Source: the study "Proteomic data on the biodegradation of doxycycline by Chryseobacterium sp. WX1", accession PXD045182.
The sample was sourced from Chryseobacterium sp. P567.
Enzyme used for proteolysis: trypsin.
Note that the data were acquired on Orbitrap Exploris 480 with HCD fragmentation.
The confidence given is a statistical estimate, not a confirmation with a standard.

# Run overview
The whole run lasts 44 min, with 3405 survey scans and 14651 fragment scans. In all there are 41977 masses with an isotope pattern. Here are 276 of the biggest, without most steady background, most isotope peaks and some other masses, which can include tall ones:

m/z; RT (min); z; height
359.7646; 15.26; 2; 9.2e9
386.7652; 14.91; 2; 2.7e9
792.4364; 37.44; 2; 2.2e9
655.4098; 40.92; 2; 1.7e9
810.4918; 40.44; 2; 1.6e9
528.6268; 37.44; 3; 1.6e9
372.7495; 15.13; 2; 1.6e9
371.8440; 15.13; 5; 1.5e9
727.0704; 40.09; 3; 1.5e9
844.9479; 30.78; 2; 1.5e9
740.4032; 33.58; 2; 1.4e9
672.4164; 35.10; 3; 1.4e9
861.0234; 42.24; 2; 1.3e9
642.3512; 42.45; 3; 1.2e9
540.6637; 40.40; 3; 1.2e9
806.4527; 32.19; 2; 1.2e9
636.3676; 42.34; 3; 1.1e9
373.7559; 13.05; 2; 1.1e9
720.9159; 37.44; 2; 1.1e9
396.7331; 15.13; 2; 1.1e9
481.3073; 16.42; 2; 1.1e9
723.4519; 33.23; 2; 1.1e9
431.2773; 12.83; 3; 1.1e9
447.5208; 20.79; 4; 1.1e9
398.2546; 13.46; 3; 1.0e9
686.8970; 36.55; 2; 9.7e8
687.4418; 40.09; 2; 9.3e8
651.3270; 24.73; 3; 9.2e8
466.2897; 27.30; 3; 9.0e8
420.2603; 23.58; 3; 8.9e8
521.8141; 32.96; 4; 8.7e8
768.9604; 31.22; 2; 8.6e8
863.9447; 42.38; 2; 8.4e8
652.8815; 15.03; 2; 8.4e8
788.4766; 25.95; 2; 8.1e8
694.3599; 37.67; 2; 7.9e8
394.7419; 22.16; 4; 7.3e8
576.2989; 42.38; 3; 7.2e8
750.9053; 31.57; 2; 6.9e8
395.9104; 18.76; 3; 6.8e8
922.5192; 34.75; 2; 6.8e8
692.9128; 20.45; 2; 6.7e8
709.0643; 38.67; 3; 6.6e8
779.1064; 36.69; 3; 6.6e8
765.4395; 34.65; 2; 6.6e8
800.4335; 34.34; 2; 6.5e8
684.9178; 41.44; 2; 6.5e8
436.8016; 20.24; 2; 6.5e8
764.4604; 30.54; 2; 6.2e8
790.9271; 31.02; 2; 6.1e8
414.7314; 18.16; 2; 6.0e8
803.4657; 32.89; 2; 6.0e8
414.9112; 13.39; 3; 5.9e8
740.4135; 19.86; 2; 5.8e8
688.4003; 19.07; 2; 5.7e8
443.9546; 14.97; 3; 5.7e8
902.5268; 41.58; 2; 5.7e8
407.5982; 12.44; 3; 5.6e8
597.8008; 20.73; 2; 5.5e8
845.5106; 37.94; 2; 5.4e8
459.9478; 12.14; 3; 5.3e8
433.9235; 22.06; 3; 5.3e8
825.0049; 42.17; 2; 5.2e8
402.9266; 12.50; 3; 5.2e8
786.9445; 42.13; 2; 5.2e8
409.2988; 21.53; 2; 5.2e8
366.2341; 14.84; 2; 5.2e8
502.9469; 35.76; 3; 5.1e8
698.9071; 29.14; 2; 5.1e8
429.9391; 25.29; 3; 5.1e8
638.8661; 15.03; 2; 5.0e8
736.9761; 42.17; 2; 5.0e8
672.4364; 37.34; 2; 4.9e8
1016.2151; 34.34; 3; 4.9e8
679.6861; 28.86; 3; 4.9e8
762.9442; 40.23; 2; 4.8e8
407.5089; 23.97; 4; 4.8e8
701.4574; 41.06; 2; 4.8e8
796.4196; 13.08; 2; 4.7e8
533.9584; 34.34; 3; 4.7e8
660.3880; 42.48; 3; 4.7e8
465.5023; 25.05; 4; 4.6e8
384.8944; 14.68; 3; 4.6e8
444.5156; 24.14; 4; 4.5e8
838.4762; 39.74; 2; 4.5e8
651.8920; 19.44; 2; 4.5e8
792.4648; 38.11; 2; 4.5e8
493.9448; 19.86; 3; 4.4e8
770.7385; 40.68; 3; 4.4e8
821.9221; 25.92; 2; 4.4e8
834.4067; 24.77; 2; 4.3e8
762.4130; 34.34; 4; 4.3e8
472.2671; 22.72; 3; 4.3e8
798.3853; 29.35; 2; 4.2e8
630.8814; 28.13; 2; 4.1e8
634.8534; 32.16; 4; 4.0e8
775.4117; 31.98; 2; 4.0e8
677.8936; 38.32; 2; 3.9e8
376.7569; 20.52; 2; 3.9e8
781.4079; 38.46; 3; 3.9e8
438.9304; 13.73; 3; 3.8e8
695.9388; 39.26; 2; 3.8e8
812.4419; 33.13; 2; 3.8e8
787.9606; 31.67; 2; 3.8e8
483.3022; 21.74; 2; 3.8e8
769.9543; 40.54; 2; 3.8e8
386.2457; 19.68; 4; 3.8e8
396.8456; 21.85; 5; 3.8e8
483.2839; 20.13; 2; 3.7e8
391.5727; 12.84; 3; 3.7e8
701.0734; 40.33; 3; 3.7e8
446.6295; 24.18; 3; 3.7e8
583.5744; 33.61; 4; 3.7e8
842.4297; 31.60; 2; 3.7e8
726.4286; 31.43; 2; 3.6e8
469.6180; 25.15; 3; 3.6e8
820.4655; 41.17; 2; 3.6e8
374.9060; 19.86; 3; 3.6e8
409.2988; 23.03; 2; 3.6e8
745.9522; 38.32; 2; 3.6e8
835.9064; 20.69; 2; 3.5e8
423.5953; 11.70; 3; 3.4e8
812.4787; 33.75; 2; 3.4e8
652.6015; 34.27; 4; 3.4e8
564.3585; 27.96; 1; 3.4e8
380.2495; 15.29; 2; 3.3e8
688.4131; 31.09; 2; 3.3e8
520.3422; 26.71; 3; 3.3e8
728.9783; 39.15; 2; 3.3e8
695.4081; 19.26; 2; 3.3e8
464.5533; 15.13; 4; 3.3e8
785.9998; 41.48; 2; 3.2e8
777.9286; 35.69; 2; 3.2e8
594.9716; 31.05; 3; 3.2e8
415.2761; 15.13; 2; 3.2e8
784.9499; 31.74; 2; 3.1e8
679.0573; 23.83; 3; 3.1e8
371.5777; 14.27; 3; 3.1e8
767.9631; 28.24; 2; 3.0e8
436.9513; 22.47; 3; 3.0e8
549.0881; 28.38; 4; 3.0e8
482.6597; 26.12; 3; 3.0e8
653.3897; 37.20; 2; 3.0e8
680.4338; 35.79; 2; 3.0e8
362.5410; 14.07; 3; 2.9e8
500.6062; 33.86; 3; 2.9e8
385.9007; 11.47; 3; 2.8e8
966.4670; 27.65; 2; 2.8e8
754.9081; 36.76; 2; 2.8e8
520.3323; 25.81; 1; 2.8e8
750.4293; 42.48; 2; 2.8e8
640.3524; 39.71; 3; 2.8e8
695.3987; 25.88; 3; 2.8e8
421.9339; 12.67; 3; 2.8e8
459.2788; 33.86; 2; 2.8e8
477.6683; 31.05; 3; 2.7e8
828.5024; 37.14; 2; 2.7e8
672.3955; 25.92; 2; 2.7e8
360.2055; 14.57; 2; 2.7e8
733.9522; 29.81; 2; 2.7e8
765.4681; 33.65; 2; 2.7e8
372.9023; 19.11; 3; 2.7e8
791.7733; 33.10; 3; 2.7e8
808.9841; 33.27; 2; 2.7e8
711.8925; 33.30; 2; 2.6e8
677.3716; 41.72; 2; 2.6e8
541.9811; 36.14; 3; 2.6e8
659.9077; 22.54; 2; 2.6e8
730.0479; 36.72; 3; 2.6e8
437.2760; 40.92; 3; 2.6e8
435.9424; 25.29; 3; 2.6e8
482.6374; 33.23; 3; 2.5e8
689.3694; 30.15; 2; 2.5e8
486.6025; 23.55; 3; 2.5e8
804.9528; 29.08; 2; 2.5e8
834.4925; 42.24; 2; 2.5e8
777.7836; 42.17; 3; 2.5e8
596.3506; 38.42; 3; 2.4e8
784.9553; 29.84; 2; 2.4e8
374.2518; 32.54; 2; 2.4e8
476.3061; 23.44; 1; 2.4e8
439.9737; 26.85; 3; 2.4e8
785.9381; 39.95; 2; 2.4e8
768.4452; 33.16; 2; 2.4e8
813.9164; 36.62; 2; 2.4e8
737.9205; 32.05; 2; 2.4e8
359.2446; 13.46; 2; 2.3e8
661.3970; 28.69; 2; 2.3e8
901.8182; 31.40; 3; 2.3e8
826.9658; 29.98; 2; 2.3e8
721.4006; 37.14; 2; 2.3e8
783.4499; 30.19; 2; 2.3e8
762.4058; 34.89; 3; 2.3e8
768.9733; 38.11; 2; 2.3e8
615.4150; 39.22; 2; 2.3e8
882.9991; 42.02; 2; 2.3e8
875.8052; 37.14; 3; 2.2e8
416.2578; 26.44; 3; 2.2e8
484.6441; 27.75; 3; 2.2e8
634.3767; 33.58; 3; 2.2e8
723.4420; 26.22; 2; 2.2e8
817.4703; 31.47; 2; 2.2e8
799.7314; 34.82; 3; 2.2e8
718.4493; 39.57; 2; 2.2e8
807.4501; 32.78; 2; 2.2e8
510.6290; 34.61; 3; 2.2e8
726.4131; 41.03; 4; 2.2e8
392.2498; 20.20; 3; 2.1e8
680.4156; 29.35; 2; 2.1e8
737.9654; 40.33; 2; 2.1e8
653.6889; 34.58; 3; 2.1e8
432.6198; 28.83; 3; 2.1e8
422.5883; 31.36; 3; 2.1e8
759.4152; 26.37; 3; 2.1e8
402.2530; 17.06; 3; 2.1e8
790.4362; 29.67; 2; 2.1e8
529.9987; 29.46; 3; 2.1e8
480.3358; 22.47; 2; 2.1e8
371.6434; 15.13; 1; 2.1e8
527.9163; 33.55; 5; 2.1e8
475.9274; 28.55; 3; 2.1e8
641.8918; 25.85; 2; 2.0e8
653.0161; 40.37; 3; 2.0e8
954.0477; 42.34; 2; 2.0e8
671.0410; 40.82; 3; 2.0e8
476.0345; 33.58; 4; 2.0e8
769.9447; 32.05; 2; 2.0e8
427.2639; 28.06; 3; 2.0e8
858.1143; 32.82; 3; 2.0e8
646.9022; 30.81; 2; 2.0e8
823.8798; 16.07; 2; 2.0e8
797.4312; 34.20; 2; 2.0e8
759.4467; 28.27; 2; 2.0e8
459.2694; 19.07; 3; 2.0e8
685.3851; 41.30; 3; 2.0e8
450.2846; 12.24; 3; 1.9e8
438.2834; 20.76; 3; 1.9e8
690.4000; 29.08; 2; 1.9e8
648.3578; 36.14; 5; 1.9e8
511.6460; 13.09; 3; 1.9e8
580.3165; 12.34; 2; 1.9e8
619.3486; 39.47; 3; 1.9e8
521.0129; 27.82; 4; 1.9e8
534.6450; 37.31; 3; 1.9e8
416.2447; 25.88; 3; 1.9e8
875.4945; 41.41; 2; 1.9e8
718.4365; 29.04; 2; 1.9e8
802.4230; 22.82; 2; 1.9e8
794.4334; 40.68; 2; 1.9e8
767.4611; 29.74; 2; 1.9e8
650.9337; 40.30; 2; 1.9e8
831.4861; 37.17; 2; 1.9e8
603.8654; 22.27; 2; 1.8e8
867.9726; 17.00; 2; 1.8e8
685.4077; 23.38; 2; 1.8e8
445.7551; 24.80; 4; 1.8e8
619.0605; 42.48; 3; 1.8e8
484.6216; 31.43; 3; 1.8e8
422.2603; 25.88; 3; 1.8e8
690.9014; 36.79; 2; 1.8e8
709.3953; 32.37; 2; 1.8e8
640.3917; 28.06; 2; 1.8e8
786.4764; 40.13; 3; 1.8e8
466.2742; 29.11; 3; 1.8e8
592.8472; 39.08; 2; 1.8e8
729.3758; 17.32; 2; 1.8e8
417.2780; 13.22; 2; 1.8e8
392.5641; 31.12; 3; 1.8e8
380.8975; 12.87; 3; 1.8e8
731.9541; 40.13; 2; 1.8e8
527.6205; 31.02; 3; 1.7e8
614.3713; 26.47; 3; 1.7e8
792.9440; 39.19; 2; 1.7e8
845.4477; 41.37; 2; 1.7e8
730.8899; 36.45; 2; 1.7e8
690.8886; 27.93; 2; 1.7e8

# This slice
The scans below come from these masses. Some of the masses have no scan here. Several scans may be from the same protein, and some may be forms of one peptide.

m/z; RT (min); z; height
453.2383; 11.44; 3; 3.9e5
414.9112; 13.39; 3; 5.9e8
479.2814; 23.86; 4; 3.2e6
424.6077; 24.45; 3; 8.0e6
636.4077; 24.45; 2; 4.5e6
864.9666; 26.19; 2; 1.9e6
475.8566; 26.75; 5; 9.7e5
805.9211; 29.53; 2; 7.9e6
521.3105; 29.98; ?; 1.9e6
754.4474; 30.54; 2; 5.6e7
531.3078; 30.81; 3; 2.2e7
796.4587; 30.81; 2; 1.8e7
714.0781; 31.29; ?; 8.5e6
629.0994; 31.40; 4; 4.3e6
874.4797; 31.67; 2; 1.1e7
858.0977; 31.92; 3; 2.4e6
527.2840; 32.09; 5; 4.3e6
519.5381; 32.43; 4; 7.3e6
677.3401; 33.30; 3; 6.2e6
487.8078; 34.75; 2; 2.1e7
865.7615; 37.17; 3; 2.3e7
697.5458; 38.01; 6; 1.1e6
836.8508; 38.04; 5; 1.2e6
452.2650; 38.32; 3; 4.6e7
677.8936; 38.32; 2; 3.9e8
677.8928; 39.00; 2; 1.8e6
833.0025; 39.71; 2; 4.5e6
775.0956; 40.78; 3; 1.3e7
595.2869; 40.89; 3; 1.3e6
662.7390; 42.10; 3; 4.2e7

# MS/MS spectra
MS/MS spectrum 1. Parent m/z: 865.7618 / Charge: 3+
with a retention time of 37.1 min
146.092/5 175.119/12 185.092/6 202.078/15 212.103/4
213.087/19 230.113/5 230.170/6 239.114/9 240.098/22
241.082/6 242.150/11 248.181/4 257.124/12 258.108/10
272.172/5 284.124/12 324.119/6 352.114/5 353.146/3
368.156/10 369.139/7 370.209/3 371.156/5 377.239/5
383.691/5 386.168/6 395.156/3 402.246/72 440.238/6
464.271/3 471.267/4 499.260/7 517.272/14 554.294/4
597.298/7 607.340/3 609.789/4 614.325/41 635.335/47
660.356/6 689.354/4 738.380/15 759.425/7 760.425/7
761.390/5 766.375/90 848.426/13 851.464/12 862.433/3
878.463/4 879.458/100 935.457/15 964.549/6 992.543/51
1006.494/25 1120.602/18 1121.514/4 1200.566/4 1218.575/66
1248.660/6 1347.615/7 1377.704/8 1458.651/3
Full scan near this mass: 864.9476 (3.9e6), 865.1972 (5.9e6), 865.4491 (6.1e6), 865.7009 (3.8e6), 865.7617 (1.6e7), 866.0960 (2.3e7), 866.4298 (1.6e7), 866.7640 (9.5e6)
Assignments: b6 879.458, b5 766.375, y4 402.246, y12 1218.575, b7 992.543, b4 635.335, y6 614.325, y10 1006.494, int. QE-H2O 240.098, int. PD 213.087, b8 1120.602, a5 738.380, y9 935.457, y5 517.272, y8 848.426, int. QQ 257.124, y1 175.119, a6 851.464, int. PDA 284.124, int. IQ 242.150, int. QE 258.108, int. QQE-H2O 368.156, b10 1377.704, y6-NH3 597.298, y13 1347.615, int. QQE 386.168, int. PD-CO 185.092, whole tag 230.170, b9 1248.660, a7 964.549, y7 761.390, int. QE-CO 230.113, b1 377.239, int. PDAS 371.156, y11 1121.514, y12^2+ 609.789, y12-H2O 1200.566, y14-NH3 1458.651, int. IQQ 370.209, b2 464.271, a4 607.340, b6-NH3 862.433
Likeliest peptide: [TMT6plex]-FSGNMLIQQEPDASSFPN[Deamidated]GGIR
Reliability: firm
Other possibilities: none found
Source protein: Glutamine synthetase type III (EU348_18090, A0A411DRI2, Chryseobacterium indologenes)

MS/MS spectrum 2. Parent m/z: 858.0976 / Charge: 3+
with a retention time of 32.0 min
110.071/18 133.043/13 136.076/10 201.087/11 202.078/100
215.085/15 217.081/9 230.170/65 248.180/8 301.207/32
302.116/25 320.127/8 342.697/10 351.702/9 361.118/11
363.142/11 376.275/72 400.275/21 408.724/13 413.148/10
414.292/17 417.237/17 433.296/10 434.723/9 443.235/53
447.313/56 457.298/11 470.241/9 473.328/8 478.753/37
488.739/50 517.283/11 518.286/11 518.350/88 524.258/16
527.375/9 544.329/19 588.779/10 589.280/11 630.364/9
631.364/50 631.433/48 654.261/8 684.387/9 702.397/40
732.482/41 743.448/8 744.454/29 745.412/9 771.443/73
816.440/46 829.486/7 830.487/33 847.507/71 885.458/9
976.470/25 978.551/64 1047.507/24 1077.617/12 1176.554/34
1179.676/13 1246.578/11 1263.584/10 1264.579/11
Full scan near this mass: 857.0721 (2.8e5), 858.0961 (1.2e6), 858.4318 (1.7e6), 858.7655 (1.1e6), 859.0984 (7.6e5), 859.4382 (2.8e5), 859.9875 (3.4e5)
Assignments: y3 518.350, y1 376.275, y6 847.507, whole tag 230.170, y7 978.551, y2 447.313, b5 631.364, y4 631.433, b7 816.440, y5 732.482, b6 702.397, b10 1176.554, y6-NH3 830.487, b1 301.207, int. SMT-H2O 302.116, b8 976.470, b9 1047.507, b2 400.275, b4 544.329, Imm-C(cam) 133.043, y8 1077.617, b3 457.298, int. C[Carbamidomethyl]AE 361.118, b11 iso1 1264.579, int. AE 201.087, b11 1263.584, int. ES 217.081, b6-H2O 684.387, int. SMT 320.127
Likeliest peptide: [TMT6plex]-AVGSSANC[Carbamidomethyl]AESMTVMN[Deamidated]TIAAK[TMT6plex]
Reliability: firm
Other possibilities: none found
Source protein: Glutamine synthetase type III (EU348_18090, A0A411DRI2, Chryseobacterium indologenes)

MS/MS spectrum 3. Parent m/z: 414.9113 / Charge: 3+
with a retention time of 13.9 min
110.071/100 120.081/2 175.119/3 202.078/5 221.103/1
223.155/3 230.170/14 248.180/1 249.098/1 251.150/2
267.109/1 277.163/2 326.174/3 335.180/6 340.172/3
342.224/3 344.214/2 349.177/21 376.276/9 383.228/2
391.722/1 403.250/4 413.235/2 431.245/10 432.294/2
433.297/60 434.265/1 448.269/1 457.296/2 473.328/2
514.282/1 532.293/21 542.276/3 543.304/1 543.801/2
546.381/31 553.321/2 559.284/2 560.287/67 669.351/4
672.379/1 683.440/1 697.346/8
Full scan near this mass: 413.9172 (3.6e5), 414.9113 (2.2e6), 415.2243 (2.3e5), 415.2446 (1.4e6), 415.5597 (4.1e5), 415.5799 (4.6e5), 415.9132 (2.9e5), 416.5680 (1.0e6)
Assignments: Imm-H 110.071, b4 560.287, y2 433.297, y3 546.381, a4 532.293, b5^2+ 349.177, whole tag 230.170, b3 431.245, y1 376.276, b5 697.346, a5 669.351, a3 403.250, b5-H2O^2+ 340.172, int. HL-CO 223.155, y4^2+ 342.224, b4-H2O 542.276, int. HL 251.150, b2 344.214, b3-H2O 413.235, int. EH 267.109, y4 683.440, int. EH-H2O 249.098
Likeliest peptide: [TMT6plex]-GGSEHLGK[TMT6plex]
Reliability: firm
Other possibilities: none found
Source protein: Succinate--CoA ligase [ADP-forming] subunit alpha (sucD, A0A1Z3W3T2, Chryseobacterium indologenes)

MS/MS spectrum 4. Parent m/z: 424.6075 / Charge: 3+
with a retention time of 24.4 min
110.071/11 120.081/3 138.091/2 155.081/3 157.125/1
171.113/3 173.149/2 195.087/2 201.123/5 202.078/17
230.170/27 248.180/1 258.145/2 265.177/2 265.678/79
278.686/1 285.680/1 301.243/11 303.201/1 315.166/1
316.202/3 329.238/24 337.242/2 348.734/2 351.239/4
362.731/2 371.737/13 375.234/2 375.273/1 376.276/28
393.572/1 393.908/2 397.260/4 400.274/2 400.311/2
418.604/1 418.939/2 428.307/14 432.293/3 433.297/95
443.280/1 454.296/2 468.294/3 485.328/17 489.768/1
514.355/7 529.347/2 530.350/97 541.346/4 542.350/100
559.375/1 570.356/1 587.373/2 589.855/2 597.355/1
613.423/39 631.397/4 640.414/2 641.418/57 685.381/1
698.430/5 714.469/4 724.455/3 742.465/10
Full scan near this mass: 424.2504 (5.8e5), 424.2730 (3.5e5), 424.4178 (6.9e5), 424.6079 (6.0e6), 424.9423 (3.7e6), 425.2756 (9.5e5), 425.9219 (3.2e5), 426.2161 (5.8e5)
Assignments: b4 542.350, y3 530.350, y2 433.297, y3^2+ 265.678, b5 641.418, a5 613.423, y1 376.276, whole tag 230.170, b1 329.238, b3 485.328, b2 428.307, a1 301.243, b6 742.465, a4 514.355, int. VT 201.123, y4 631.397, a6 714.469, int. PG 155.081, b6-H2O 724.455, y4^2+ 316.202, a2 400.311, int. GVT 258.145, precursor-H2O^3+ 418.604, int. GGVT 315.166
Likeliest peptide: [TMT6plex]-VVGGVTPGK[TMT6plex]
Reliability: firm
Other possibilities: none found
Source protein: Succinate--CoA ligase [ADP-forming] subunit alpha (sucD, A0A1Z3W3T2, Chryseobacterium indologenes)

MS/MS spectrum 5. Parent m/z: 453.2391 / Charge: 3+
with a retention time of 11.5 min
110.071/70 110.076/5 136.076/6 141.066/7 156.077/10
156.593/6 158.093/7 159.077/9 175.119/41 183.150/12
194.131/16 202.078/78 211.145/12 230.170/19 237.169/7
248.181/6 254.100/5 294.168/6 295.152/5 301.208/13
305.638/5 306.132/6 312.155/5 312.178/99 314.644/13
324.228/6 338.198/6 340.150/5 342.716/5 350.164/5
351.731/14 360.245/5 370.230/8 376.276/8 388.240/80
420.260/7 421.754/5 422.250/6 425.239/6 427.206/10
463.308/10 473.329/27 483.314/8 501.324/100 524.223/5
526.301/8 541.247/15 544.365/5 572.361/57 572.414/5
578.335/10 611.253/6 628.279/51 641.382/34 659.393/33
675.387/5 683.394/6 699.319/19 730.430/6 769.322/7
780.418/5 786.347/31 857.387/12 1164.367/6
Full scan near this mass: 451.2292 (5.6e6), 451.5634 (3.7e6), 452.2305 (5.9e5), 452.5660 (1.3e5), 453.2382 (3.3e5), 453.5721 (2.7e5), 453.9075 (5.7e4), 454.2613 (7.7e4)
Assignments: b3 501.324, y2 312.178, b2 388.240, Imm-H 110.071, b4 572.361, y5 628.279, y1 175.119, b5-H2O 641.382, b5 659.393, y7 786.347, a3 473.329, y6 699.319, whole tag 230.170, y4 541.247, y5^2+ 314.644, b1 301.208, y8 857.387, y3 427.206, int. AS 159.077, b2-H2O 370.230, b3-H2O 483.314, y1-NH3 158.093, y7-NH3 769.322, int. AS-H2O 141.066, y5-NH3 611.253, b6 730.430, y2-H2O 294.168, y5-NH3^2+ 306.132, y2^2+ 156.593, a2 360.245, y5-H2O^2+ 305.638, a4 544.365, y2-NH3 295.152, y6^2+ 350.164, y4-NH3 524.223
Likeliest peptide: [TMT6plex]-ASIASASNDHR
Reliability: firm
Other possibilities: none found
Source protein: Glutamine synthetase type III (EU348_18090, A0A411DRI2, Chryseobacterium indologenes)

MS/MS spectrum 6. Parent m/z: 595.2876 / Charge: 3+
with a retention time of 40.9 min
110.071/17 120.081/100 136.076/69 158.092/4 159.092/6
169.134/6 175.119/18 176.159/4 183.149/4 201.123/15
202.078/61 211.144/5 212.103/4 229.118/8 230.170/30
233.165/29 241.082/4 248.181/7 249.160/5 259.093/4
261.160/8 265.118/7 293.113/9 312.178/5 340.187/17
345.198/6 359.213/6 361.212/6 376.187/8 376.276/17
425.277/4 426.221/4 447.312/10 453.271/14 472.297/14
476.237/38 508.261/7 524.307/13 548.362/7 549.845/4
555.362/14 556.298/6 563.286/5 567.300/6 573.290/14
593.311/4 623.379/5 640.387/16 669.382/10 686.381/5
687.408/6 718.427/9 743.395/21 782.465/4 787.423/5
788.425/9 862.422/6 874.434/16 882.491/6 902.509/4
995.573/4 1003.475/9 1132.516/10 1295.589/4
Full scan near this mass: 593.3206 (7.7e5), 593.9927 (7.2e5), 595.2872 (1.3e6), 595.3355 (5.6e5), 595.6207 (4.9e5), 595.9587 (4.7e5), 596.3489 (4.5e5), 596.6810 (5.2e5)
Assignments: Imm-F 120.081, Imm-Y 136.076, a2 233.165, y6 743.395, y1 175.119, Imm-H 110.071, y7 874.434, int. LD-CO 201.123, y4 573.290, y9 1132.516, int. YE 293.113, y8 1003.475, b3 376.187, int. LD 229.118, b2 261.160, int. YE-CO 265.118, y5 686.381, y2 312.178, y3 426.221, y1-NH3 158.092, y10 1295.589, int. EE-H2O 241.082, int. EE 259.093
Likeliest peptide: FLDLYEEMGIFNHR
Reliability: firm
Other possibilities: none found
Source protein: Glutamine synthetase type III (EU348_18090, A0A411DRI2, Chryseobacterium indologenes)

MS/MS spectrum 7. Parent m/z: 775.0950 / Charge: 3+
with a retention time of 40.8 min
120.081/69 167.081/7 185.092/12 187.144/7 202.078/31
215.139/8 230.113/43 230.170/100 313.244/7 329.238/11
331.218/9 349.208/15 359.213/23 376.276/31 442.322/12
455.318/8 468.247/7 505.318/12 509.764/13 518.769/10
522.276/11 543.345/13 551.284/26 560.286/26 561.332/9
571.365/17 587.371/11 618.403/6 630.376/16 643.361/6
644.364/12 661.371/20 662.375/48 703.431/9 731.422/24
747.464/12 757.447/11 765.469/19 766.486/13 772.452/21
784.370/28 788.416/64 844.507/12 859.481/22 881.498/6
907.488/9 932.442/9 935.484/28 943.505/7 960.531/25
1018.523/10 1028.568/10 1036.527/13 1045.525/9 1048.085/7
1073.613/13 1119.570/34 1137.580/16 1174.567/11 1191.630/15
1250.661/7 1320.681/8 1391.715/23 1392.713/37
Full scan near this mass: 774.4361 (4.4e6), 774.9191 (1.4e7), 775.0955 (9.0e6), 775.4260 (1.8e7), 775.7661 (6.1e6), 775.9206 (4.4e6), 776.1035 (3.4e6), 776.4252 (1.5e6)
Assignments: whole tag 230.170, Imm-F 120.081, b5 788.416, y2 230.113, b8-H2O 1119.570, b6 935.484, y7 960.531, y6 859.481, y5 772.452, b3 571.365, b8 1137.580, int. SGQK[TMT6plex] 630.376, int. GQK[TMT6plex] 543.345, b7 1036.527, y8 1073.613, b2 442.322, y3 587.371, b1 329.238, b7-H2O 1018.523, a6 907.488, b9 1250.661, y7-NH3 943.505
Likeliest peptide: [TMT6plex]-VIEC[Carbamidomethyl]GFTTILTSGQK[TMT6plex]PN
Reliability: firm
Other possibilities: none found
Source protein: PF03932 family protein CutC (cutC, A0AAJ1R371, Chryseobacterium gambrini)

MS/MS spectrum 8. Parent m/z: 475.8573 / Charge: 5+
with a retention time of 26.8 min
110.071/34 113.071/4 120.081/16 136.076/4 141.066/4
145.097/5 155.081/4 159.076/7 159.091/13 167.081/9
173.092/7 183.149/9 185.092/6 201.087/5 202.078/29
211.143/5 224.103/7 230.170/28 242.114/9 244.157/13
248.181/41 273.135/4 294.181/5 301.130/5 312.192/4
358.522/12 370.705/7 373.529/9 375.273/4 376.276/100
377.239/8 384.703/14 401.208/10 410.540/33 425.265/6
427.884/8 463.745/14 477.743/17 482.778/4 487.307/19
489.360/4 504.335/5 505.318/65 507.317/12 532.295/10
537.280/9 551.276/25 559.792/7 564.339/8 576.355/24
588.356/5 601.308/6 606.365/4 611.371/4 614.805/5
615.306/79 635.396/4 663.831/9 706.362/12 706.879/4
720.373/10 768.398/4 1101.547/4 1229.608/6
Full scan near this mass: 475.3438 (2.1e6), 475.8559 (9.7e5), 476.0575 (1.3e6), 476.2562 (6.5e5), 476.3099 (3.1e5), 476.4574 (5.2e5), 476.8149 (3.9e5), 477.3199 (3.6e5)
Assignments: y1 376.276, b7^2+ 615.306, y2 505.318, Imm-H 110.071, b7^3+ 410.540, whole tag 230.170, b6^2+ 551.276, y3 576.355, y2-H2O 487.307, b5^2+ 477.743, Imm-F 120.081, b4^2+ 384.703, y2-H2O^2+ 244.157, Imm-W 159.091, b9^2+ 720.373, int. PL-CO 183.149, b8^2+ 663.831, int. TA 173.092, int. TG 159.076, b7 1229.608, int. TA-CO 145.097, int. AE 201.087, int. PL 211.143, int. PLT-H2O 294.181, int. TG-H2O 141.066, int. PLT 312.192, b6 1101.547, Imm-Y 136.076, int. TA-H2O 155.081, b4 768.398
Likeliest peptide: [TMT6plex]-HYTHWFQPLTGTTAEK[TMT6plex]
Reliability: firm
Other possibilities: none found
Source protein: Glutamine synthetase type III (EU348_18090, A0A411DRI2, Chryseobacterium indologenes)

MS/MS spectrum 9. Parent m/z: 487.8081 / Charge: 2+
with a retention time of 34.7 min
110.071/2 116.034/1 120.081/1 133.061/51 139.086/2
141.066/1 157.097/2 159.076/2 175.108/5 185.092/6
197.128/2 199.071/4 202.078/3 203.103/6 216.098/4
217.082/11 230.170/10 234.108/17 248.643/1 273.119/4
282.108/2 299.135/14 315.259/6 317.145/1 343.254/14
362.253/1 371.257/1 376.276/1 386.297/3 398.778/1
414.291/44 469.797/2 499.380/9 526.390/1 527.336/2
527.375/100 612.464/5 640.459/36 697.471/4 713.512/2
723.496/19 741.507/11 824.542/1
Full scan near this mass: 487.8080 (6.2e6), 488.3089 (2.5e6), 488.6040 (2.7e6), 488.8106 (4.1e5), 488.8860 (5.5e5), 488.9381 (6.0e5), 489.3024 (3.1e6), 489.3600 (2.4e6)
Assignments: b3 527.375, y1 133.061, b2 414.291, b4 640.459, b5-H2O 723.496, y2 234.108, b1 343.254, y2-NH3 217.082, b5 741.507, whole tag 230.170, a3 499.380, a1 315.259, int. TT 203.103, int. TT-H2O 185.092, a4 612.464, int. TT-CO 175.108, y2-H2O 216.098, a2 386.297, a5 713.512, y1-NH3 116.034, b6-H2O 824.542, y3-H2O 317.145
Likeliest peptide: [TMT6plex]-IALITTN
Reliability: firm
Other possibilities: none found
Source protein: Long-chain fatty acid--CoA ligase (EU348_08450, A0A411DLF2, Chryseobacterium indologenes)

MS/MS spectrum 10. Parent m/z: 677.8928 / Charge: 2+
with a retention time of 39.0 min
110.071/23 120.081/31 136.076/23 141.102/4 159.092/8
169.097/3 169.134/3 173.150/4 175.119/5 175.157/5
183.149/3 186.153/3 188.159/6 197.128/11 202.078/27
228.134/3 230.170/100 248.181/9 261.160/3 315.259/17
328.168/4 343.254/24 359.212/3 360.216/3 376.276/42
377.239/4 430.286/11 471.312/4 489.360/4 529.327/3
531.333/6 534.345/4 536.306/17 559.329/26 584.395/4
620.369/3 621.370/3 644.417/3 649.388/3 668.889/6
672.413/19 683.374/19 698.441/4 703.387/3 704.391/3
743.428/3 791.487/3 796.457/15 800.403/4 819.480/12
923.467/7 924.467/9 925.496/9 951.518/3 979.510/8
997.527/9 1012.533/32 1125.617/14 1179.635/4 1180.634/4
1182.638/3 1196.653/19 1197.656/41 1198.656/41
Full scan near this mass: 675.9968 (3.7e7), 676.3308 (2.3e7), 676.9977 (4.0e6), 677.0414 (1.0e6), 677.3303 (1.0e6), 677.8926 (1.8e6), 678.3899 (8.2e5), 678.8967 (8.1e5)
Assignments: whole tag 230.170, y1 376.276, y6 1012.533, Imm-F 120.081, b3 559.329, b1 343.254, b4 672.413, y3 683.374, a1 315.259, y2 536.306, y4 796.457, b5 819.480, b2 430.286, y5 925.496, b6 979.510, precursor-H2O^2+ 668.889, a3 531.333, a4 644.417, a6 951.518, a5 791.487
Likeliest peptide: [TMT6plex]-LSELFC[Carbamidomethyl]K[TMT6plex]
Reliability: firm
Other possibilities: none found
Source protein: Glutamine synthetase type III (EU348_18090, A0A411DRI2, Chryseobacterium indologenes)

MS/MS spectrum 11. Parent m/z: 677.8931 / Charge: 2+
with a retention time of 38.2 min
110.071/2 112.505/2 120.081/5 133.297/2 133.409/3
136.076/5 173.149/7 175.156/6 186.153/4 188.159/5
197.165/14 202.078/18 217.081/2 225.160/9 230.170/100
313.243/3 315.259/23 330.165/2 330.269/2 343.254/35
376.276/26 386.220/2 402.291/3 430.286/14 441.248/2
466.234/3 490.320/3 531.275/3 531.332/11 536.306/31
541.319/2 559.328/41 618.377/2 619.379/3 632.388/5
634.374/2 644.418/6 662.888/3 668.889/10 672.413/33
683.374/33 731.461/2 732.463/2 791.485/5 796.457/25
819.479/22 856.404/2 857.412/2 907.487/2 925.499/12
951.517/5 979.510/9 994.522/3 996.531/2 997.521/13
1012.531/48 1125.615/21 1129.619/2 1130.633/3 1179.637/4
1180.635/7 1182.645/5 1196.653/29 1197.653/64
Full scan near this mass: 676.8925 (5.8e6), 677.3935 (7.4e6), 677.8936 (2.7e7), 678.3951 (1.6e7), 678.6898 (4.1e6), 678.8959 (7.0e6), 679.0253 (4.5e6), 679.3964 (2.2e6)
Same precursor as scan 10. The peaks in common include that scan's b5, b6, y1, y2, y3, y4, y5 and y6.
Assignments: whole tag 230.170, y6 1012.531, b3 559.328, b1 343.254, b4 672.413, y3 683.374, y2 536.306, y1 376.276, y4 796.457, a1 315.259, b5 819.479, b2 430.286, y5 925.499, a3 531.332, precursor-H2O^2+ 668.889, b6 979.510, a4 644.418, Imm-F 120.081, a6 951.517, a5 791.485, a2 402.291, y6-H2O 994.522, int. SEL 330.165, int. SE 217.081, b3-H2O 541.319, y5-H2O 907.487
Likeliest peptide: [TMT6plex]-LSELFC[Carbamidomethyl]K[TMT6plex]
Reliability: firm
Other possibilities: none found
Source protein: Glutamine synthetase type III (EU348_18090, A0A411DRI2, Chryseobacterium indologenes)

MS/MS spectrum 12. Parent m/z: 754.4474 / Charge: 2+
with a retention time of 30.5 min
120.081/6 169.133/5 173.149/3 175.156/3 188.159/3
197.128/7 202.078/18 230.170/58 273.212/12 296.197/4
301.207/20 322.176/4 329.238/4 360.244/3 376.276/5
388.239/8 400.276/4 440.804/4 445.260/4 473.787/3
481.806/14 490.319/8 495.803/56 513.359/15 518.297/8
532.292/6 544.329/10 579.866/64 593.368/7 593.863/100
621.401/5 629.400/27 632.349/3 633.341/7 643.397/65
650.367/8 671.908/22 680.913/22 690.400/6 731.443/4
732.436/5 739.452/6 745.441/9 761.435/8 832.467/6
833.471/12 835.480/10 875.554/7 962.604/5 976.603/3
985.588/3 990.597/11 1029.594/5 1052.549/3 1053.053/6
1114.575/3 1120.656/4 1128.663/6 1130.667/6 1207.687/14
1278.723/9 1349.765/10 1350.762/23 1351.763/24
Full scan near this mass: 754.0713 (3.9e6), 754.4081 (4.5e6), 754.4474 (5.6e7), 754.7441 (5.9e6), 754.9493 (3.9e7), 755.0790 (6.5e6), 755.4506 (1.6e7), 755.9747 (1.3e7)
Assignments: b8^2+ 593.863, b9^2+ 643.397, whole tag 230.170, b6^2+ 495.803, b10^2+ 671.908, b1 301.207, y10 1207.687, a1 273.212, b6 990.597, b7^2+ 544.329, precursor-H2O^2+ 745.441, y5 518.297, b2 388.239, b5 633.341, y6 875.554, int. PV 197.128, b4 532.292, Imm-F 120.081, a6 962.604, int. PV-CO 169.133, y3 322.176, y9 1120.656, b3 445.260, int. PVV 296.197, a2 360.244, y7 976.603
Likeliest peptide: [TMT6plex]-ASGSTK[TMT6plex]PVVGF
Reliability: firm
Other possibilities: none found
Source protein: Succinate--CoA ligase [ADP-forming] subunit alpha (sucD, A0A1Z3W3T2, Chryseobacterium indologenes)

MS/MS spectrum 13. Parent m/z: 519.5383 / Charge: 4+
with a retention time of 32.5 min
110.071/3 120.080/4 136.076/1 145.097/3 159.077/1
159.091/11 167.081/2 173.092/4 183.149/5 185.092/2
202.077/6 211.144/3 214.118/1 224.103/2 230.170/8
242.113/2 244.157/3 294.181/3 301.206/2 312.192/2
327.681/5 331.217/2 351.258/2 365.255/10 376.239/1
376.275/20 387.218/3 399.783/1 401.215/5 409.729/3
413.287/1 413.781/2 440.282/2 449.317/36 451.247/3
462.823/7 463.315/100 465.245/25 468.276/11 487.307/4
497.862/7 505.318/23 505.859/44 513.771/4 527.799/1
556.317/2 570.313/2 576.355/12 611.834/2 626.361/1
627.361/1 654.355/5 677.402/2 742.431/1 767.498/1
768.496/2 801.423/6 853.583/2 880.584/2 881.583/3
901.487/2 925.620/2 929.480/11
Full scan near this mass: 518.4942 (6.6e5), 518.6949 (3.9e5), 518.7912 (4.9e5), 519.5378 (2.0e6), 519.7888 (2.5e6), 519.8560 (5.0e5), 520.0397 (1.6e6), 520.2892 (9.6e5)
Against scan 8, this peptide measures about 300.13 Da lighter. Recurring here: scan 8's y1, y2 and y3. Shifted by that mass, divided by the ion's charge: that scan's b4 to 468.276 (b2 here), b5^2+ to 327.681 (b3^2+ here), b6 to 801.423 (b4 here), b6^2+ to 401.215 (b4^2+ here), b7 to 929.480 (b5 here).
Assignments: b5^2+ 465.245, y2 505.318, y1 376.275, y3 576.355, b2 468.276, b5 929.480, Imm-W 159.091, whole tag 230.170, b4 801.423, b3^2+ 327.681, b4^2+ 401.215, b3 654.355, Imm-F 120.080, b6^2+ 513.771, y2-H2O 487.307, Imm-H 110.071, y6-NH3^2+ 409.729, int. PLT-H2O 294.181, y2-H2O^2+ 244.157, y4 677.402, b7^2+ 570.313, a5 901.487, b1 331.217, int. PLT 312.192, b8-H2O^2+ 611.834, a2 440.282, a3 626.361
Likeliest peptide: [TMT6plex]-THWFQPLTGTTAEK[TMT6plex]
Reliability: firm
Other possibilities: none found
Source protein: Glutamine synthetase type III (EU348_18090, A0A411DRI2, Chryseobacterium indologenes)

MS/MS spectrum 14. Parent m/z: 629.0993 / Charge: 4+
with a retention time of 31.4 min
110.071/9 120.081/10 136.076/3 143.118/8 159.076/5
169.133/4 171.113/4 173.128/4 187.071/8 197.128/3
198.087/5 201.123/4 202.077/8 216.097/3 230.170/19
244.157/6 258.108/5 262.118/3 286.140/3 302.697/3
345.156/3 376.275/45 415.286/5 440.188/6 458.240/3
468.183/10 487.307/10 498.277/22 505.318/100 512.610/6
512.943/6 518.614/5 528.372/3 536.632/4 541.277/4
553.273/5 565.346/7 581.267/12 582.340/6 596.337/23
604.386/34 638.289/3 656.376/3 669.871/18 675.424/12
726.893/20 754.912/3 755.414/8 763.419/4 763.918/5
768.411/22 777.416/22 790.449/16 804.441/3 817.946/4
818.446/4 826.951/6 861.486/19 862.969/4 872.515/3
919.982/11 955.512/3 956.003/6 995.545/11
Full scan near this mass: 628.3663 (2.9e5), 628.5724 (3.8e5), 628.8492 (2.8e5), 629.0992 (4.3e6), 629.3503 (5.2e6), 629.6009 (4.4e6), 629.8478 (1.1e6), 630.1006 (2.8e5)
Assignments: y2 505.318, y1 376.275, y3 604.386, b10^2+ 596.337, b8^2+ 498.277, b13-H2O^2+ 768.411, b13^2+ 777.416, b12^2+ 726.893, y6 861.486, whole tag 230.170, b11^2+ 669.871, y5 790.449, y4 675.424, b6 581.267, b16^2+ 919.982, b8 995.545, Imm-F 120.081, y2-H2O 487.307, b5 468.183, Imm-H 110.071, int. AD 187.071, int. LG-CO 143.118, a5 440.188, y2-H2O^2+ 244.157, b14^2+ 826.951, int. AD-CO 159.076, a6 553.273, int. ADA 258.108, b13^3+ 518.614, int. NT-H2O 198.087, int. GK[TMT6plex] 415.286, int. TV 201.123, b14-H2O^2+ iso1 818.446, int. LG 171.113, b14-H2O^2+ 817.946, int. PV-CO 169.133, int. TV-CO 173.128, y3^2+ 302.697, int. NT 216.097, int. PV 197.128, int. FN 262.118, int. PVFN 458.240, int. LGK[TMT6plex] 528.372, int. VAD 286.140, b7 638.289
Likeliest peptide: GGSEHLGK[TMT6plex]PVFNTVADAVEK[TMT6plex]
Reliability: firm
Other possibilities: none found
Source protein: Succinate--CoA ligase [ADP-forming] subunit alpha (sucD, A0A1Z3W3T2, Chryseobacterium indologenes)

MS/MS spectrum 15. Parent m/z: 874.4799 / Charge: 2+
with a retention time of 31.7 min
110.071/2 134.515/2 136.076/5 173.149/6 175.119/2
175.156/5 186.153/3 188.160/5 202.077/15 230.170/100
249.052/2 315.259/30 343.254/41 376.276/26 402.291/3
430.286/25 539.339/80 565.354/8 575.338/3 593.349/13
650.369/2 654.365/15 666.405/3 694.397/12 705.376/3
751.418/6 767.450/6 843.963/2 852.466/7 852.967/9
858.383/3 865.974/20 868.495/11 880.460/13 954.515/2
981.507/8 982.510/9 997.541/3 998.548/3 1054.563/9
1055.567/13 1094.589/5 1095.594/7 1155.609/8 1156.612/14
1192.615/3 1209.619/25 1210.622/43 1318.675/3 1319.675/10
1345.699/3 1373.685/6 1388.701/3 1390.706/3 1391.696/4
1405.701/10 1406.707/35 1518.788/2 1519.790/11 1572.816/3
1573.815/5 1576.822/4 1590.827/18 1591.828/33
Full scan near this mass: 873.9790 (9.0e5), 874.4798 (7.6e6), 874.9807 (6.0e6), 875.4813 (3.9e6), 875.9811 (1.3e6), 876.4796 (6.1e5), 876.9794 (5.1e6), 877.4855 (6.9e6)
Assignments: whole tag 230.170, y2 539.339, b1 343.254, a1 315.259, y1 376.276, b2 430.286, b9 1209.619, y3 654.365, b3 593.349, b6 880.460, b4 694.397, y5 868.495, y10 1405.701, y7 1054.563, b7 iso1 982.510, a3 565.354, b7 981.507, y8 1155.609, b8 iso1 1095.594, a6 852.466, y4 767.450, b5 751.418, b8 1094.589, Imm-Y 136.076, y9 1318.675, b3-H2O 575.338, a2 402.291, a4 666.405, y6 iso1 998.548, y6 997.541
Likeliest peptide: [TMT6plex]-ISYTGETLDYK[TMT6plex]
Reliability: firm
Other possibilities: none found
Source protein: Glutamine synthetase type III (EU348_18090, A0A411DRI2, Chryseobacterium indologenes)

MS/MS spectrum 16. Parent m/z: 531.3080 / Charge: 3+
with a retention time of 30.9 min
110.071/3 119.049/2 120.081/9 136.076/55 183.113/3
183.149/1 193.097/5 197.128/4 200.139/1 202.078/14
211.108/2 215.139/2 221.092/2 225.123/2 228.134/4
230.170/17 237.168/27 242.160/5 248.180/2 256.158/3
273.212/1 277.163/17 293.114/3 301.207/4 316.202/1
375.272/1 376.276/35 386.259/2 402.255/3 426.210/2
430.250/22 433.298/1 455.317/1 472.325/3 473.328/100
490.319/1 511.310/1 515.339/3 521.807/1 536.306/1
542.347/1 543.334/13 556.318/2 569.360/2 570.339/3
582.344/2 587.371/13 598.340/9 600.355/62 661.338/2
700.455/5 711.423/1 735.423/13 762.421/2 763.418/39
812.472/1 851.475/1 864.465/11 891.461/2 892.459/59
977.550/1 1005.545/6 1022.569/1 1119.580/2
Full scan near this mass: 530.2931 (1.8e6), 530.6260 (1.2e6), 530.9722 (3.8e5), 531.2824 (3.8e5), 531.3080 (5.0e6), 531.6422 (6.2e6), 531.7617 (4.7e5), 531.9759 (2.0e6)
Assignments: y2 473.328, b4 600.355, b6 892.459, Imm-Y 136.076, b5 763.418, y1 376.276, y2^2+ 237.168, b2 430.250, whole tag 230.170, y3 587.371, a5 735.423, b3 543.334, a6 864.465, b7 1005.545, int. GY-CO 193.097, y4 700.455, b1 301.207, int. LN 228.134, a3 515.339, a2 402.255, y3-NH3 570.339, int. YE 293.114, int. GY 221.092, y3-H2O 569.360, b8 1119.580, b4-H2O 582.344, int. LN-CO 200.139, y5-NH3 812.472, a7 977.550, y2-H2O 455.317, a1 273.212
Likeliest peptide: [TMT6plex]-AEIGYELNPK[TMT6plex]
Reliability: firm
Other possibilities: none found
Source protein: N-acetyltransferase (EU348_18800, A0A411DRW2, Chryseobacterium indologenes)

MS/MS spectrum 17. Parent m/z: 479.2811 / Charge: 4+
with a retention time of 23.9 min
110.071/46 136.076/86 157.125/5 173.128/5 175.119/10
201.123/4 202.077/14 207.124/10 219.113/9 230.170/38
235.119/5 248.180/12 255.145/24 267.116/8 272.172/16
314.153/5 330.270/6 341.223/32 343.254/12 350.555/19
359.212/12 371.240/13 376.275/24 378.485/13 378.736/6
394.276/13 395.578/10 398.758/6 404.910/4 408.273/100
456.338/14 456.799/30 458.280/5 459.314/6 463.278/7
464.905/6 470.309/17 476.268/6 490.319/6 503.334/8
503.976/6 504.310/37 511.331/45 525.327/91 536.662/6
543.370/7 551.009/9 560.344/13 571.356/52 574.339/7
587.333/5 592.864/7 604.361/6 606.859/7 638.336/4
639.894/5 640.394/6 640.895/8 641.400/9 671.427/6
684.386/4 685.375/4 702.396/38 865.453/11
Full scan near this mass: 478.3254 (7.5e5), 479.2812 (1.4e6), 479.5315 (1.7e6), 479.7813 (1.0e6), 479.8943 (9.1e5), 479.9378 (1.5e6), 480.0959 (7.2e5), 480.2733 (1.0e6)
Assignments: b3^2+ 408.273, b5^2+ 525.327, Imm-Y 136.076, y5 571.356, Imm-H 110.071, y6 702.396, whole tag 230.170, b4^2+ 456.799, y2-NH3 255.145, b5^3+ 350.555, y4 470.309, y2 272.172, y3 371.240, b1 359.212, y7 865.453, y1 175.119, int. PH-CO 207.124, b6^2+ 606.859, int. PH 235.119, b2 458.280, int. TV-CO 173.128, y6-H2O 684.386, int. TV 201.123, y6-NH3 685.375, b6^3+ 404.910
Likeliest peptide: [TMT6plex]-EVK[TMT6plex]PHYMTVVPR
Reliability: firm
Other possibilities: none found
Source protein: Long-chain fatty acid--CoA ligase (EU348_08450, A0A411DLF2, Chryseobacterium indologenes)

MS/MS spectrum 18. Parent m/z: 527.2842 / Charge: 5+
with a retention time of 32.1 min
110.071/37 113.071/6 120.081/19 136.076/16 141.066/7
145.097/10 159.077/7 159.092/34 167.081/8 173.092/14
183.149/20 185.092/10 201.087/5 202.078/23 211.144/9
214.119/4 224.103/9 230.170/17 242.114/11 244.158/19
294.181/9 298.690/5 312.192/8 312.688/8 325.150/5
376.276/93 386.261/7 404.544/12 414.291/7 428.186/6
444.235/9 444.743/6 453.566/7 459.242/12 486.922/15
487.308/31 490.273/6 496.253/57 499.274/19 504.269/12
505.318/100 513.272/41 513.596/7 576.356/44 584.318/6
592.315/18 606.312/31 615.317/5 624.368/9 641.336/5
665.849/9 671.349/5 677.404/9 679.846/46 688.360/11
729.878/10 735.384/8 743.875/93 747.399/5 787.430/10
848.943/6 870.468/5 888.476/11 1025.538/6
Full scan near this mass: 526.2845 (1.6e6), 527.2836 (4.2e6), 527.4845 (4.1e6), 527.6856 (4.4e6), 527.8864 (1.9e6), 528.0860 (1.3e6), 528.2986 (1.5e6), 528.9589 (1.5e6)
Relative to scan 8, this peptide measures about 257.13 Da heavier. Recurring here: that scan's y1, y2 and y3. Shifted by that mass, divided by the ion's charge: scan 8's b4 to 1025.538 (b7 here), b4^2+ to 513.272 (b7^2+ here), b5^2+ to 606.312 (b8^2+ here), b6^2+ to 679.846 (b9^2+ here), b7^2+ to 743.875 (b10^2+ here).
Assignments: y2 505.318, y1 376.276, b10^2+ 743.875, b10^3+ 496.253, b9^2+ 679.846, y3 576.356, b7^2+ 513.272, Imm-H 110.071, Imm-W 159.092, b8^2+ 606.312, b3 487.308, int. PL-CO 183.149, y2-H2O^2+ 244.158, Imm-F 120.081, whole tag 230.170, Imm-Y 136.076, int. TA 173.092, b8^3+ 404.544, b7-H2O^2+ 504.269, b6 888.476, int. TA-CO 145.097, b5 787.430, int. PL 211.144, int. PLT-H2O 294.181, b4 624.368, y4 677.404, int. PLT 312.192, b4^2+ 312.688, int. TG 159.077, b2 386.261, int. TG-H2O 141.066, b9^3+ 453.566, b12^2+ 848.943, b7 1025.538, b6^2+ 444.743, int. AE 201.087, b6-H2O 870.468
Likeliest peptide: [TMT6plex]-GVTHYTHWFQPLTGTTAEK[TMT6plex]
Reliability: firm
Other possibilities: none found
Source protein: Glutamine synthetase type III (EU348_18090, A0A411DRI2, Chryseobacterium indologenes)

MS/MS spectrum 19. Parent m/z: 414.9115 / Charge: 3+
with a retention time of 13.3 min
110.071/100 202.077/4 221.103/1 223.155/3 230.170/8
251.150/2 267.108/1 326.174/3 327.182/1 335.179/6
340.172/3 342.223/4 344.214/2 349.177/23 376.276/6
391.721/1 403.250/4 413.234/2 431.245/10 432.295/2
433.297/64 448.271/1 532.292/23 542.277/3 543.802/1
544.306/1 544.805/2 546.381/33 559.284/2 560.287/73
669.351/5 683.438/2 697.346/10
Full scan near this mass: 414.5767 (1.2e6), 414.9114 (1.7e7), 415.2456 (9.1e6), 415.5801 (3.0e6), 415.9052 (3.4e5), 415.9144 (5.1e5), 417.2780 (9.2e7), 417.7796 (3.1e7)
Same precursor as scan 3. Shared peaks include scan 3's b4, b5, b5^2+, y1, y2, y3, y4 and y4^2+.
Assignments: Imm-H 110.071, b4 560.287, y2 433.297, y3 546.381, a4 532.292, b5^2+ 349.177, b3 431.245, b5 697.346, whole tag 230.170, y1 376.276, a5 669.351, y4^2+ 342.223, a3 403.250, b5-H2O^2+ 340.172, b4-H2O 542.277, int. HL-CO 223.155, b2 344.214, b3-H2O 413.234, int. HL 251.150, y4 683.438, int. EH 267.108
Likeliest peptide: [TMT6plex]-GGSEHLGK[TMT6plex]
Reliability: firm
Other possibilities: none found
Source protein: Succinate--CoA ligase [ADP-forming] subunit alpha (sucD, A0A1Z3W3T2, Chryseobacterium indologenes)

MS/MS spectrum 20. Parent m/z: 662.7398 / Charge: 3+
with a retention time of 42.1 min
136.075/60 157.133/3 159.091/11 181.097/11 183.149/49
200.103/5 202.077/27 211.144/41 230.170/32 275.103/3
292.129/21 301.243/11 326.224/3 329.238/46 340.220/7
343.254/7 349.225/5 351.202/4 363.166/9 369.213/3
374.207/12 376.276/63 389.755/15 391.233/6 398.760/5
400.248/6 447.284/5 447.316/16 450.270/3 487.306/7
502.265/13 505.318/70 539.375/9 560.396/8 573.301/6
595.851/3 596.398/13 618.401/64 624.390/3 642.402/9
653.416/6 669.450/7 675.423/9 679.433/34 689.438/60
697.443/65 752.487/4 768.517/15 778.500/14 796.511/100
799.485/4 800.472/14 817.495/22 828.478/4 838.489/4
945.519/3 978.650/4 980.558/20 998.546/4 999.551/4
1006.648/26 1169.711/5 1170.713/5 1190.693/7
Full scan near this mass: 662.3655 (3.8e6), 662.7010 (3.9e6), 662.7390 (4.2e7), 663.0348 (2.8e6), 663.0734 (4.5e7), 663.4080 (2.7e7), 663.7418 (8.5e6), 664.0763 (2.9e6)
Assignments: b6 796.511, y2 505.318, b5 697.443, y3 618.401, y1 376.276, Imm-Y 136.075, y4 689.438, int. PI-CO 183.149, b1 329.238, int. PI 211.144, b5-H2O 679.433, whole tag 230.170, b8 1006.648, y5 817.495, int. YQ 292.129, y6 980.558, a6 768.517, y5-NH3 800.472, b6-H2O 778.500, int. PIYQ 502.265, b4 596.398, int. PIY 374.207, a1 301.243, int. YQA 363.166, b3 539.375, y2-H2O 487.306, a5 669.450, y8 1190.693, int. PIYQA 573.301, y5-H2O^2+ 400.248, int. QA 200.103, b9 iso1 1170.713, b9 1169.711, y5-H2O 799.485, a8 978.650, int. PIGT 369.213, y8^2+ 595.851
Likeliest peptide: [TMT6plex]-VPIGTVPIYQALEK[TMT6plex]
Reliability: firm
Other possibilities: none found
Source protein: Phosphomethylpyrimidine synthase (thiC, A0A411DNY9, Chryseobacterium indologenes)

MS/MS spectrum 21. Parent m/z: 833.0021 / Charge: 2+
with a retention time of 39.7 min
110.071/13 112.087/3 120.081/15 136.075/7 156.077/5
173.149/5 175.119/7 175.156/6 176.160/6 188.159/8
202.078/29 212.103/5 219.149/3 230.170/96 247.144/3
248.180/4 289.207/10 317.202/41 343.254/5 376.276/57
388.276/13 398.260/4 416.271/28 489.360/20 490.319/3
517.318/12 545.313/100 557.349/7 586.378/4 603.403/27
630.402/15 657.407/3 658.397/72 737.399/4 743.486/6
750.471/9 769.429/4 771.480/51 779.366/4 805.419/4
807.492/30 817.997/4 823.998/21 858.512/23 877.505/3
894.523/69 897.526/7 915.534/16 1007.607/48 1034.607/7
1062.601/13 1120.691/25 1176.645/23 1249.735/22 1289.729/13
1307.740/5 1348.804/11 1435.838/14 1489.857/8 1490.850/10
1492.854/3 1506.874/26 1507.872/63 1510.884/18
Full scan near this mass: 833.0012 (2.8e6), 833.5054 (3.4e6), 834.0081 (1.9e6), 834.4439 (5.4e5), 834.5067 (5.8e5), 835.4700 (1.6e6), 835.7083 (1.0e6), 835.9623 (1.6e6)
Assignments: b3 545.313, whole tag 230.170, b4 658.397, y6 894.523, y1 376.276, b5 771.480, y7 1007.607, b1 317.202, y5 807.492, b2 416.271, y3 603.403, y8 1120.691, b9 1176.645, b6 858.512, y9 1249.735, precursor-H2O^2+ 823.998, y2 489.360, b7 915.534, a4 630.402, Imm-F 120.081, b8 1062.601, a2 388.276, b10 1289.729, a3 517.318, y10 1348.804, a1 289.207, y4 750.471, a8 1034.607, b7-H2O 897.526, a5 743.486, b2-H2O 398.260, y3-NH3 586.378, y6-NH3 877.505
Likeliest peptide: [TMT6plex]-SVEIISGFNLK[TMT6plex]
Reliability: firm
Other possibilities: none found
Source protein: Peptidase (EU348_21210, A0A411DT54, Chryseobacterium indologenes)

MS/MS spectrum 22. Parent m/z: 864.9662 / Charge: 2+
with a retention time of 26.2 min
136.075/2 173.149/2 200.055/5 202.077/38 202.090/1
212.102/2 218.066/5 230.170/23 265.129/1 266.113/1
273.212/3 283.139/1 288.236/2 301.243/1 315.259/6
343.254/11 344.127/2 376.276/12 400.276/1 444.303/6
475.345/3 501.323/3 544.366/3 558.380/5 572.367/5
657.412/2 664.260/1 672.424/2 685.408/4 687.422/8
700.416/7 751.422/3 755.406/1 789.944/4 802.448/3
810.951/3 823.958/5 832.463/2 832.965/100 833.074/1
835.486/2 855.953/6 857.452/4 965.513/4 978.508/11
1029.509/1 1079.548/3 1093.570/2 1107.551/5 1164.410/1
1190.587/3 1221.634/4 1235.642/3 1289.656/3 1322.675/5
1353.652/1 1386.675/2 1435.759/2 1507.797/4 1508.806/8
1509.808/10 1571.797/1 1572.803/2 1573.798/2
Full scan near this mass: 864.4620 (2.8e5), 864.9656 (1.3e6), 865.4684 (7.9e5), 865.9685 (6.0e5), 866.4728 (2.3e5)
Assignments: precursor-CH4SO^2+ 832.965, whole tag 230.170, y1 376.276, b7 978.508, b1 343.254, y4-CH4SO 687.422, b5 700.416, b2 444.303, a1 315.259, precursor-H2O^2+ 855.953, y10-CH4SO 1322.675, y3-CH4SO 558.380, b8 1107.551, y6-CH4SO 965.513, y9-CH4SO 1221.634, y2 475.345, b10-CH4SO 1289.656, b9-CH4SO 1190.587, b3 501.323, y5-CH4SO 802.448, y4 751.422, y7-CH4SO 1093.570, a5 672.424, Imm-Y 136.075, y10 1386.675, y6 1029.509, b10 1353.652
Likeliest peptide: [TMT6plex]-LTGAQYDEM[Oxidation]VK[TMT6plex]
Reliability: firm
Other possibilities: none found
Source protein: Uncharacterized protein (EU348_15490, A0A411DQ99, Chryseobacterium indologenes)

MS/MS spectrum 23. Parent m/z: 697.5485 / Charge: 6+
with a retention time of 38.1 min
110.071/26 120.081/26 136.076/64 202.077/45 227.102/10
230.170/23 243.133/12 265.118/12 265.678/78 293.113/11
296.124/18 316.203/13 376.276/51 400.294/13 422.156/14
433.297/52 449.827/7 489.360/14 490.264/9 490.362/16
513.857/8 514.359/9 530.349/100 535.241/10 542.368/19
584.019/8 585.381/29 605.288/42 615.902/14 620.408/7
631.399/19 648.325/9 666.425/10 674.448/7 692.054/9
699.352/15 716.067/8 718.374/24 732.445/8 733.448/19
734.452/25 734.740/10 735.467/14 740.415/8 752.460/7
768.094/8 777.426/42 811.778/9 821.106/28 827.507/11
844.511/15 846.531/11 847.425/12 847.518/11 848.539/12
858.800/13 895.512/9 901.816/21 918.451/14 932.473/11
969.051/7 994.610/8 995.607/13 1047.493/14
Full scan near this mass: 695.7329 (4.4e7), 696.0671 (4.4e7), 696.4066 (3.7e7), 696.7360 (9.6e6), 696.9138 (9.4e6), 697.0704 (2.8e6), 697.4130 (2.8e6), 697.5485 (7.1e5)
Against scan 4, this peptide measures about 2908.45 Da heavier. Recurring here: that scan's y1, y2, y3, y3^2+, y4 and y4^2+.
Assignments: y3 530.349, y3^2+ 265.678, Imm-Y 136.076, y2 433.297, y1 376.276, b18^3+ 777.426, b19^3+ 821.106, Imm-H 110.071, Imm-F 120.081, whole tag 230.170, b21^3+ 901.816, b6^2+ 542.368, y4 631.399, y7 844.511, b7^2+ 615.902, y4^2+ 316.203, b3^2+ 400.294, b20^3+ 858.800, int. IE 243.133, int. EY-CO 265.118, int. EY 293.113, b17^3+ 734.740, b8^2+ 666.425, b13^2+ 895.512, b5^2+ iso1 514.359, b15^3+ 692.054, b5^2+ 513.857, b14^2+ 969.051, b4^2+ 449.827
Likeliest peptide: [TMT6plex]-K[TMT6plex]VIVQGFTGNEGTFHAGQMIEYGTNVVGGVTPGK[TMT6plex]
Reliability: firm
Other possibilities: none found
Source protein: Succinate--CoA ligase [ADP-forming] subunit alpha (sucD, A0A1Z3W3T2, Chryseobacterium indologenes)

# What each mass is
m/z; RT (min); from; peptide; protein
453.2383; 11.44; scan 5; [TMT6plex]-ASIASASNDHR; Glutamine synthetase type III (A0A411DRI2)
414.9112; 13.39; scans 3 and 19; [TMT6plex]-GGSEHLGK[TMT6plex]; sucD
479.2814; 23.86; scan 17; [TMT6plex]-EVK[TMT6plex]PHYMTVVPR; Long-chain fatty acid--CoA ligase (A0A411DLF2)
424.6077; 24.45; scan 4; [TMT6plex]-VVGGVTPGK[TMT6plex]; sucD
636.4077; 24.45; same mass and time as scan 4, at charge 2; [TMT6plex]-VVGGVTPGK[TMT6plex]; sucD
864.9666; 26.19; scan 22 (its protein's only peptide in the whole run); [TMT6plex]-LTGAQYDEM[Oxidation]VK[TMT6plex]; Uncharacterized protein (A0A411DQ99) (rests on one peptide)
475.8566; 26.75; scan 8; [TMT6plex]-HYTHWFQPLTGTTAEK[TMT6plex]; Glutamine synthetase type III (A0A411DRI2)
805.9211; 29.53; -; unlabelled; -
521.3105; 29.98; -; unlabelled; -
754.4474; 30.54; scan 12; [TMT6plex]-ASGSTK[TMT6plex]PVVGF; sucD
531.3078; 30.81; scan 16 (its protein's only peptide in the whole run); [TMT6plex]-AEIGYELNPK[TMT6plex]; N-acetyltransferase (A0A411DRW2) (rests on one peptide)
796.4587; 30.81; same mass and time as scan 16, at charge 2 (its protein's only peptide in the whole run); [TMT6plex]-AEIGYELNPK[TMT6plex]; N-acetyltransferase (A0A411DRW2) (rests on one peptide)
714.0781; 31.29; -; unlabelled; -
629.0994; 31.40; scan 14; GGSEHLGK[TMT6plex]PVFNTVADAVEK[TMT6plex]; sucD
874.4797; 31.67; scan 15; [TMT6plex]-ISYTGETLDYK[TMT6plex]; Glutamine synthetase type III (A0A411DRI2)
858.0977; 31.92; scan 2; [TMT6plex]-AVGSSANC[Carbamidomethyl]AESMTVMN[Deamidated]TIAAK[TMT6plex]; Glutamine synthetase type III (A0A411DRI2)
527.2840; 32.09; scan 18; [TMT6plex]-GVTHYTHWFQPLTGTTAEK[TMT6plex]; Glutamine synthetase type III (A0A411DRI2)
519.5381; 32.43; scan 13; [TMT6plex]-THWFQPLTGTTAEK[TMT6plex]; Glutamine synthetase type III (A0A411DRI2)
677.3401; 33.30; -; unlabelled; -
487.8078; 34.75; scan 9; [TMT6plex]-IALITTN; Long-chain fatty acid--CoA ligase (A0A411DLF2)
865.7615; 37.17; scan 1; [TMT6plex]-FSGNMLIQQEPDASSFPN[Deamidated]GGIR; Glutamine synthetase type III (A0A411DRI2)
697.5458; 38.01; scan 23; [TMT6plex]-K[TMT6plex]VIVQGFTGNEGTFHAGQMIEYGTNVVGGVTPGK[TMT6plex]; sucD
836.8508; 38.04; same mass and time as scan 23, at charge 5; [TMT6plex]-K[TMT6plex]VIVQGFTGNEGTFHAGQMIEYGTNVVGGVTPGK[TMT6plex]; sucD
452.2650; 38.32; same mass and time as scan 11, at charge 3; [TMT6plex]-LSELFC[Carbamidomethyl]K[TMT6plex]; Glutamine synthetase type III (A0A411DRI2)
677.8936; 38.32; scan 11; [TMT6plex]-LSELFC[Carbamidomethyl]K[TMT6plex]; Glutamine synthetase type III (A0A411DRI2)
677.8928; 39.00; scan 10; [TMT6plex]-LSELFC[Carbamidomethyl]K[TMT6plex]; Glutamine synthetase type III (A0A411DRI2)
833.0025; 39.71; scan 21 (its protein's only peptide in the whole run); [TMT6plex]-SVEIISGFNLK[TMT6plex]; Peptidase (A0A411DT54) (rests on one peptide)
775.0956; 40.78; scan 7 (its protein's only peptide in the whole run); [TMT6plex]-VIEC[Carbamidomethyl]GFTTILTSGQK[TMT6plex]PN; cutC (rests on one peptide)
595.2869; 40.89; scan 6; FLDLYEEMGIFNHR; Glutamine synthetase type III (A0A411DRI2)
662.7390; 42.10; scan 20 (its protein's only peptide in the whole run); [TMT6plex]-VPIGTVPIYQALEK[TMT6plex]; thiC (rests on one peptide)

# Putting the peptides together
- Scans 1, 2, 5, 6, 8, 10, 11, 13, 15 and 18: 9 peptides of Glutamine synthetase type III (EU348_18090, A0A411DRI2, Chryseobacterium indologenes). These scans cover residues 29-35, 85-103, 120-141, 172-182, 390-400, 477-497 and 572-585 of its 731 residues.
- Scans 3, 4, 12, 14, 19 and 23: 5 peptides of Succinate--CoA ligase [ADP-forming] subunit alpha (sucD, A0A1Z3W3T2, Chryseobacterium indologenes). These scans cover residues 10-63 and 224-234 of its 290 residues.
- Scans 9 and 17: 2 peptides of Long-chain fatty acid--CoA ligase (EU348_08450, A0A411DLF2, Chryseobacterium indologenes). These scans cover residues 61-67 and 261-272 of its 592 residues.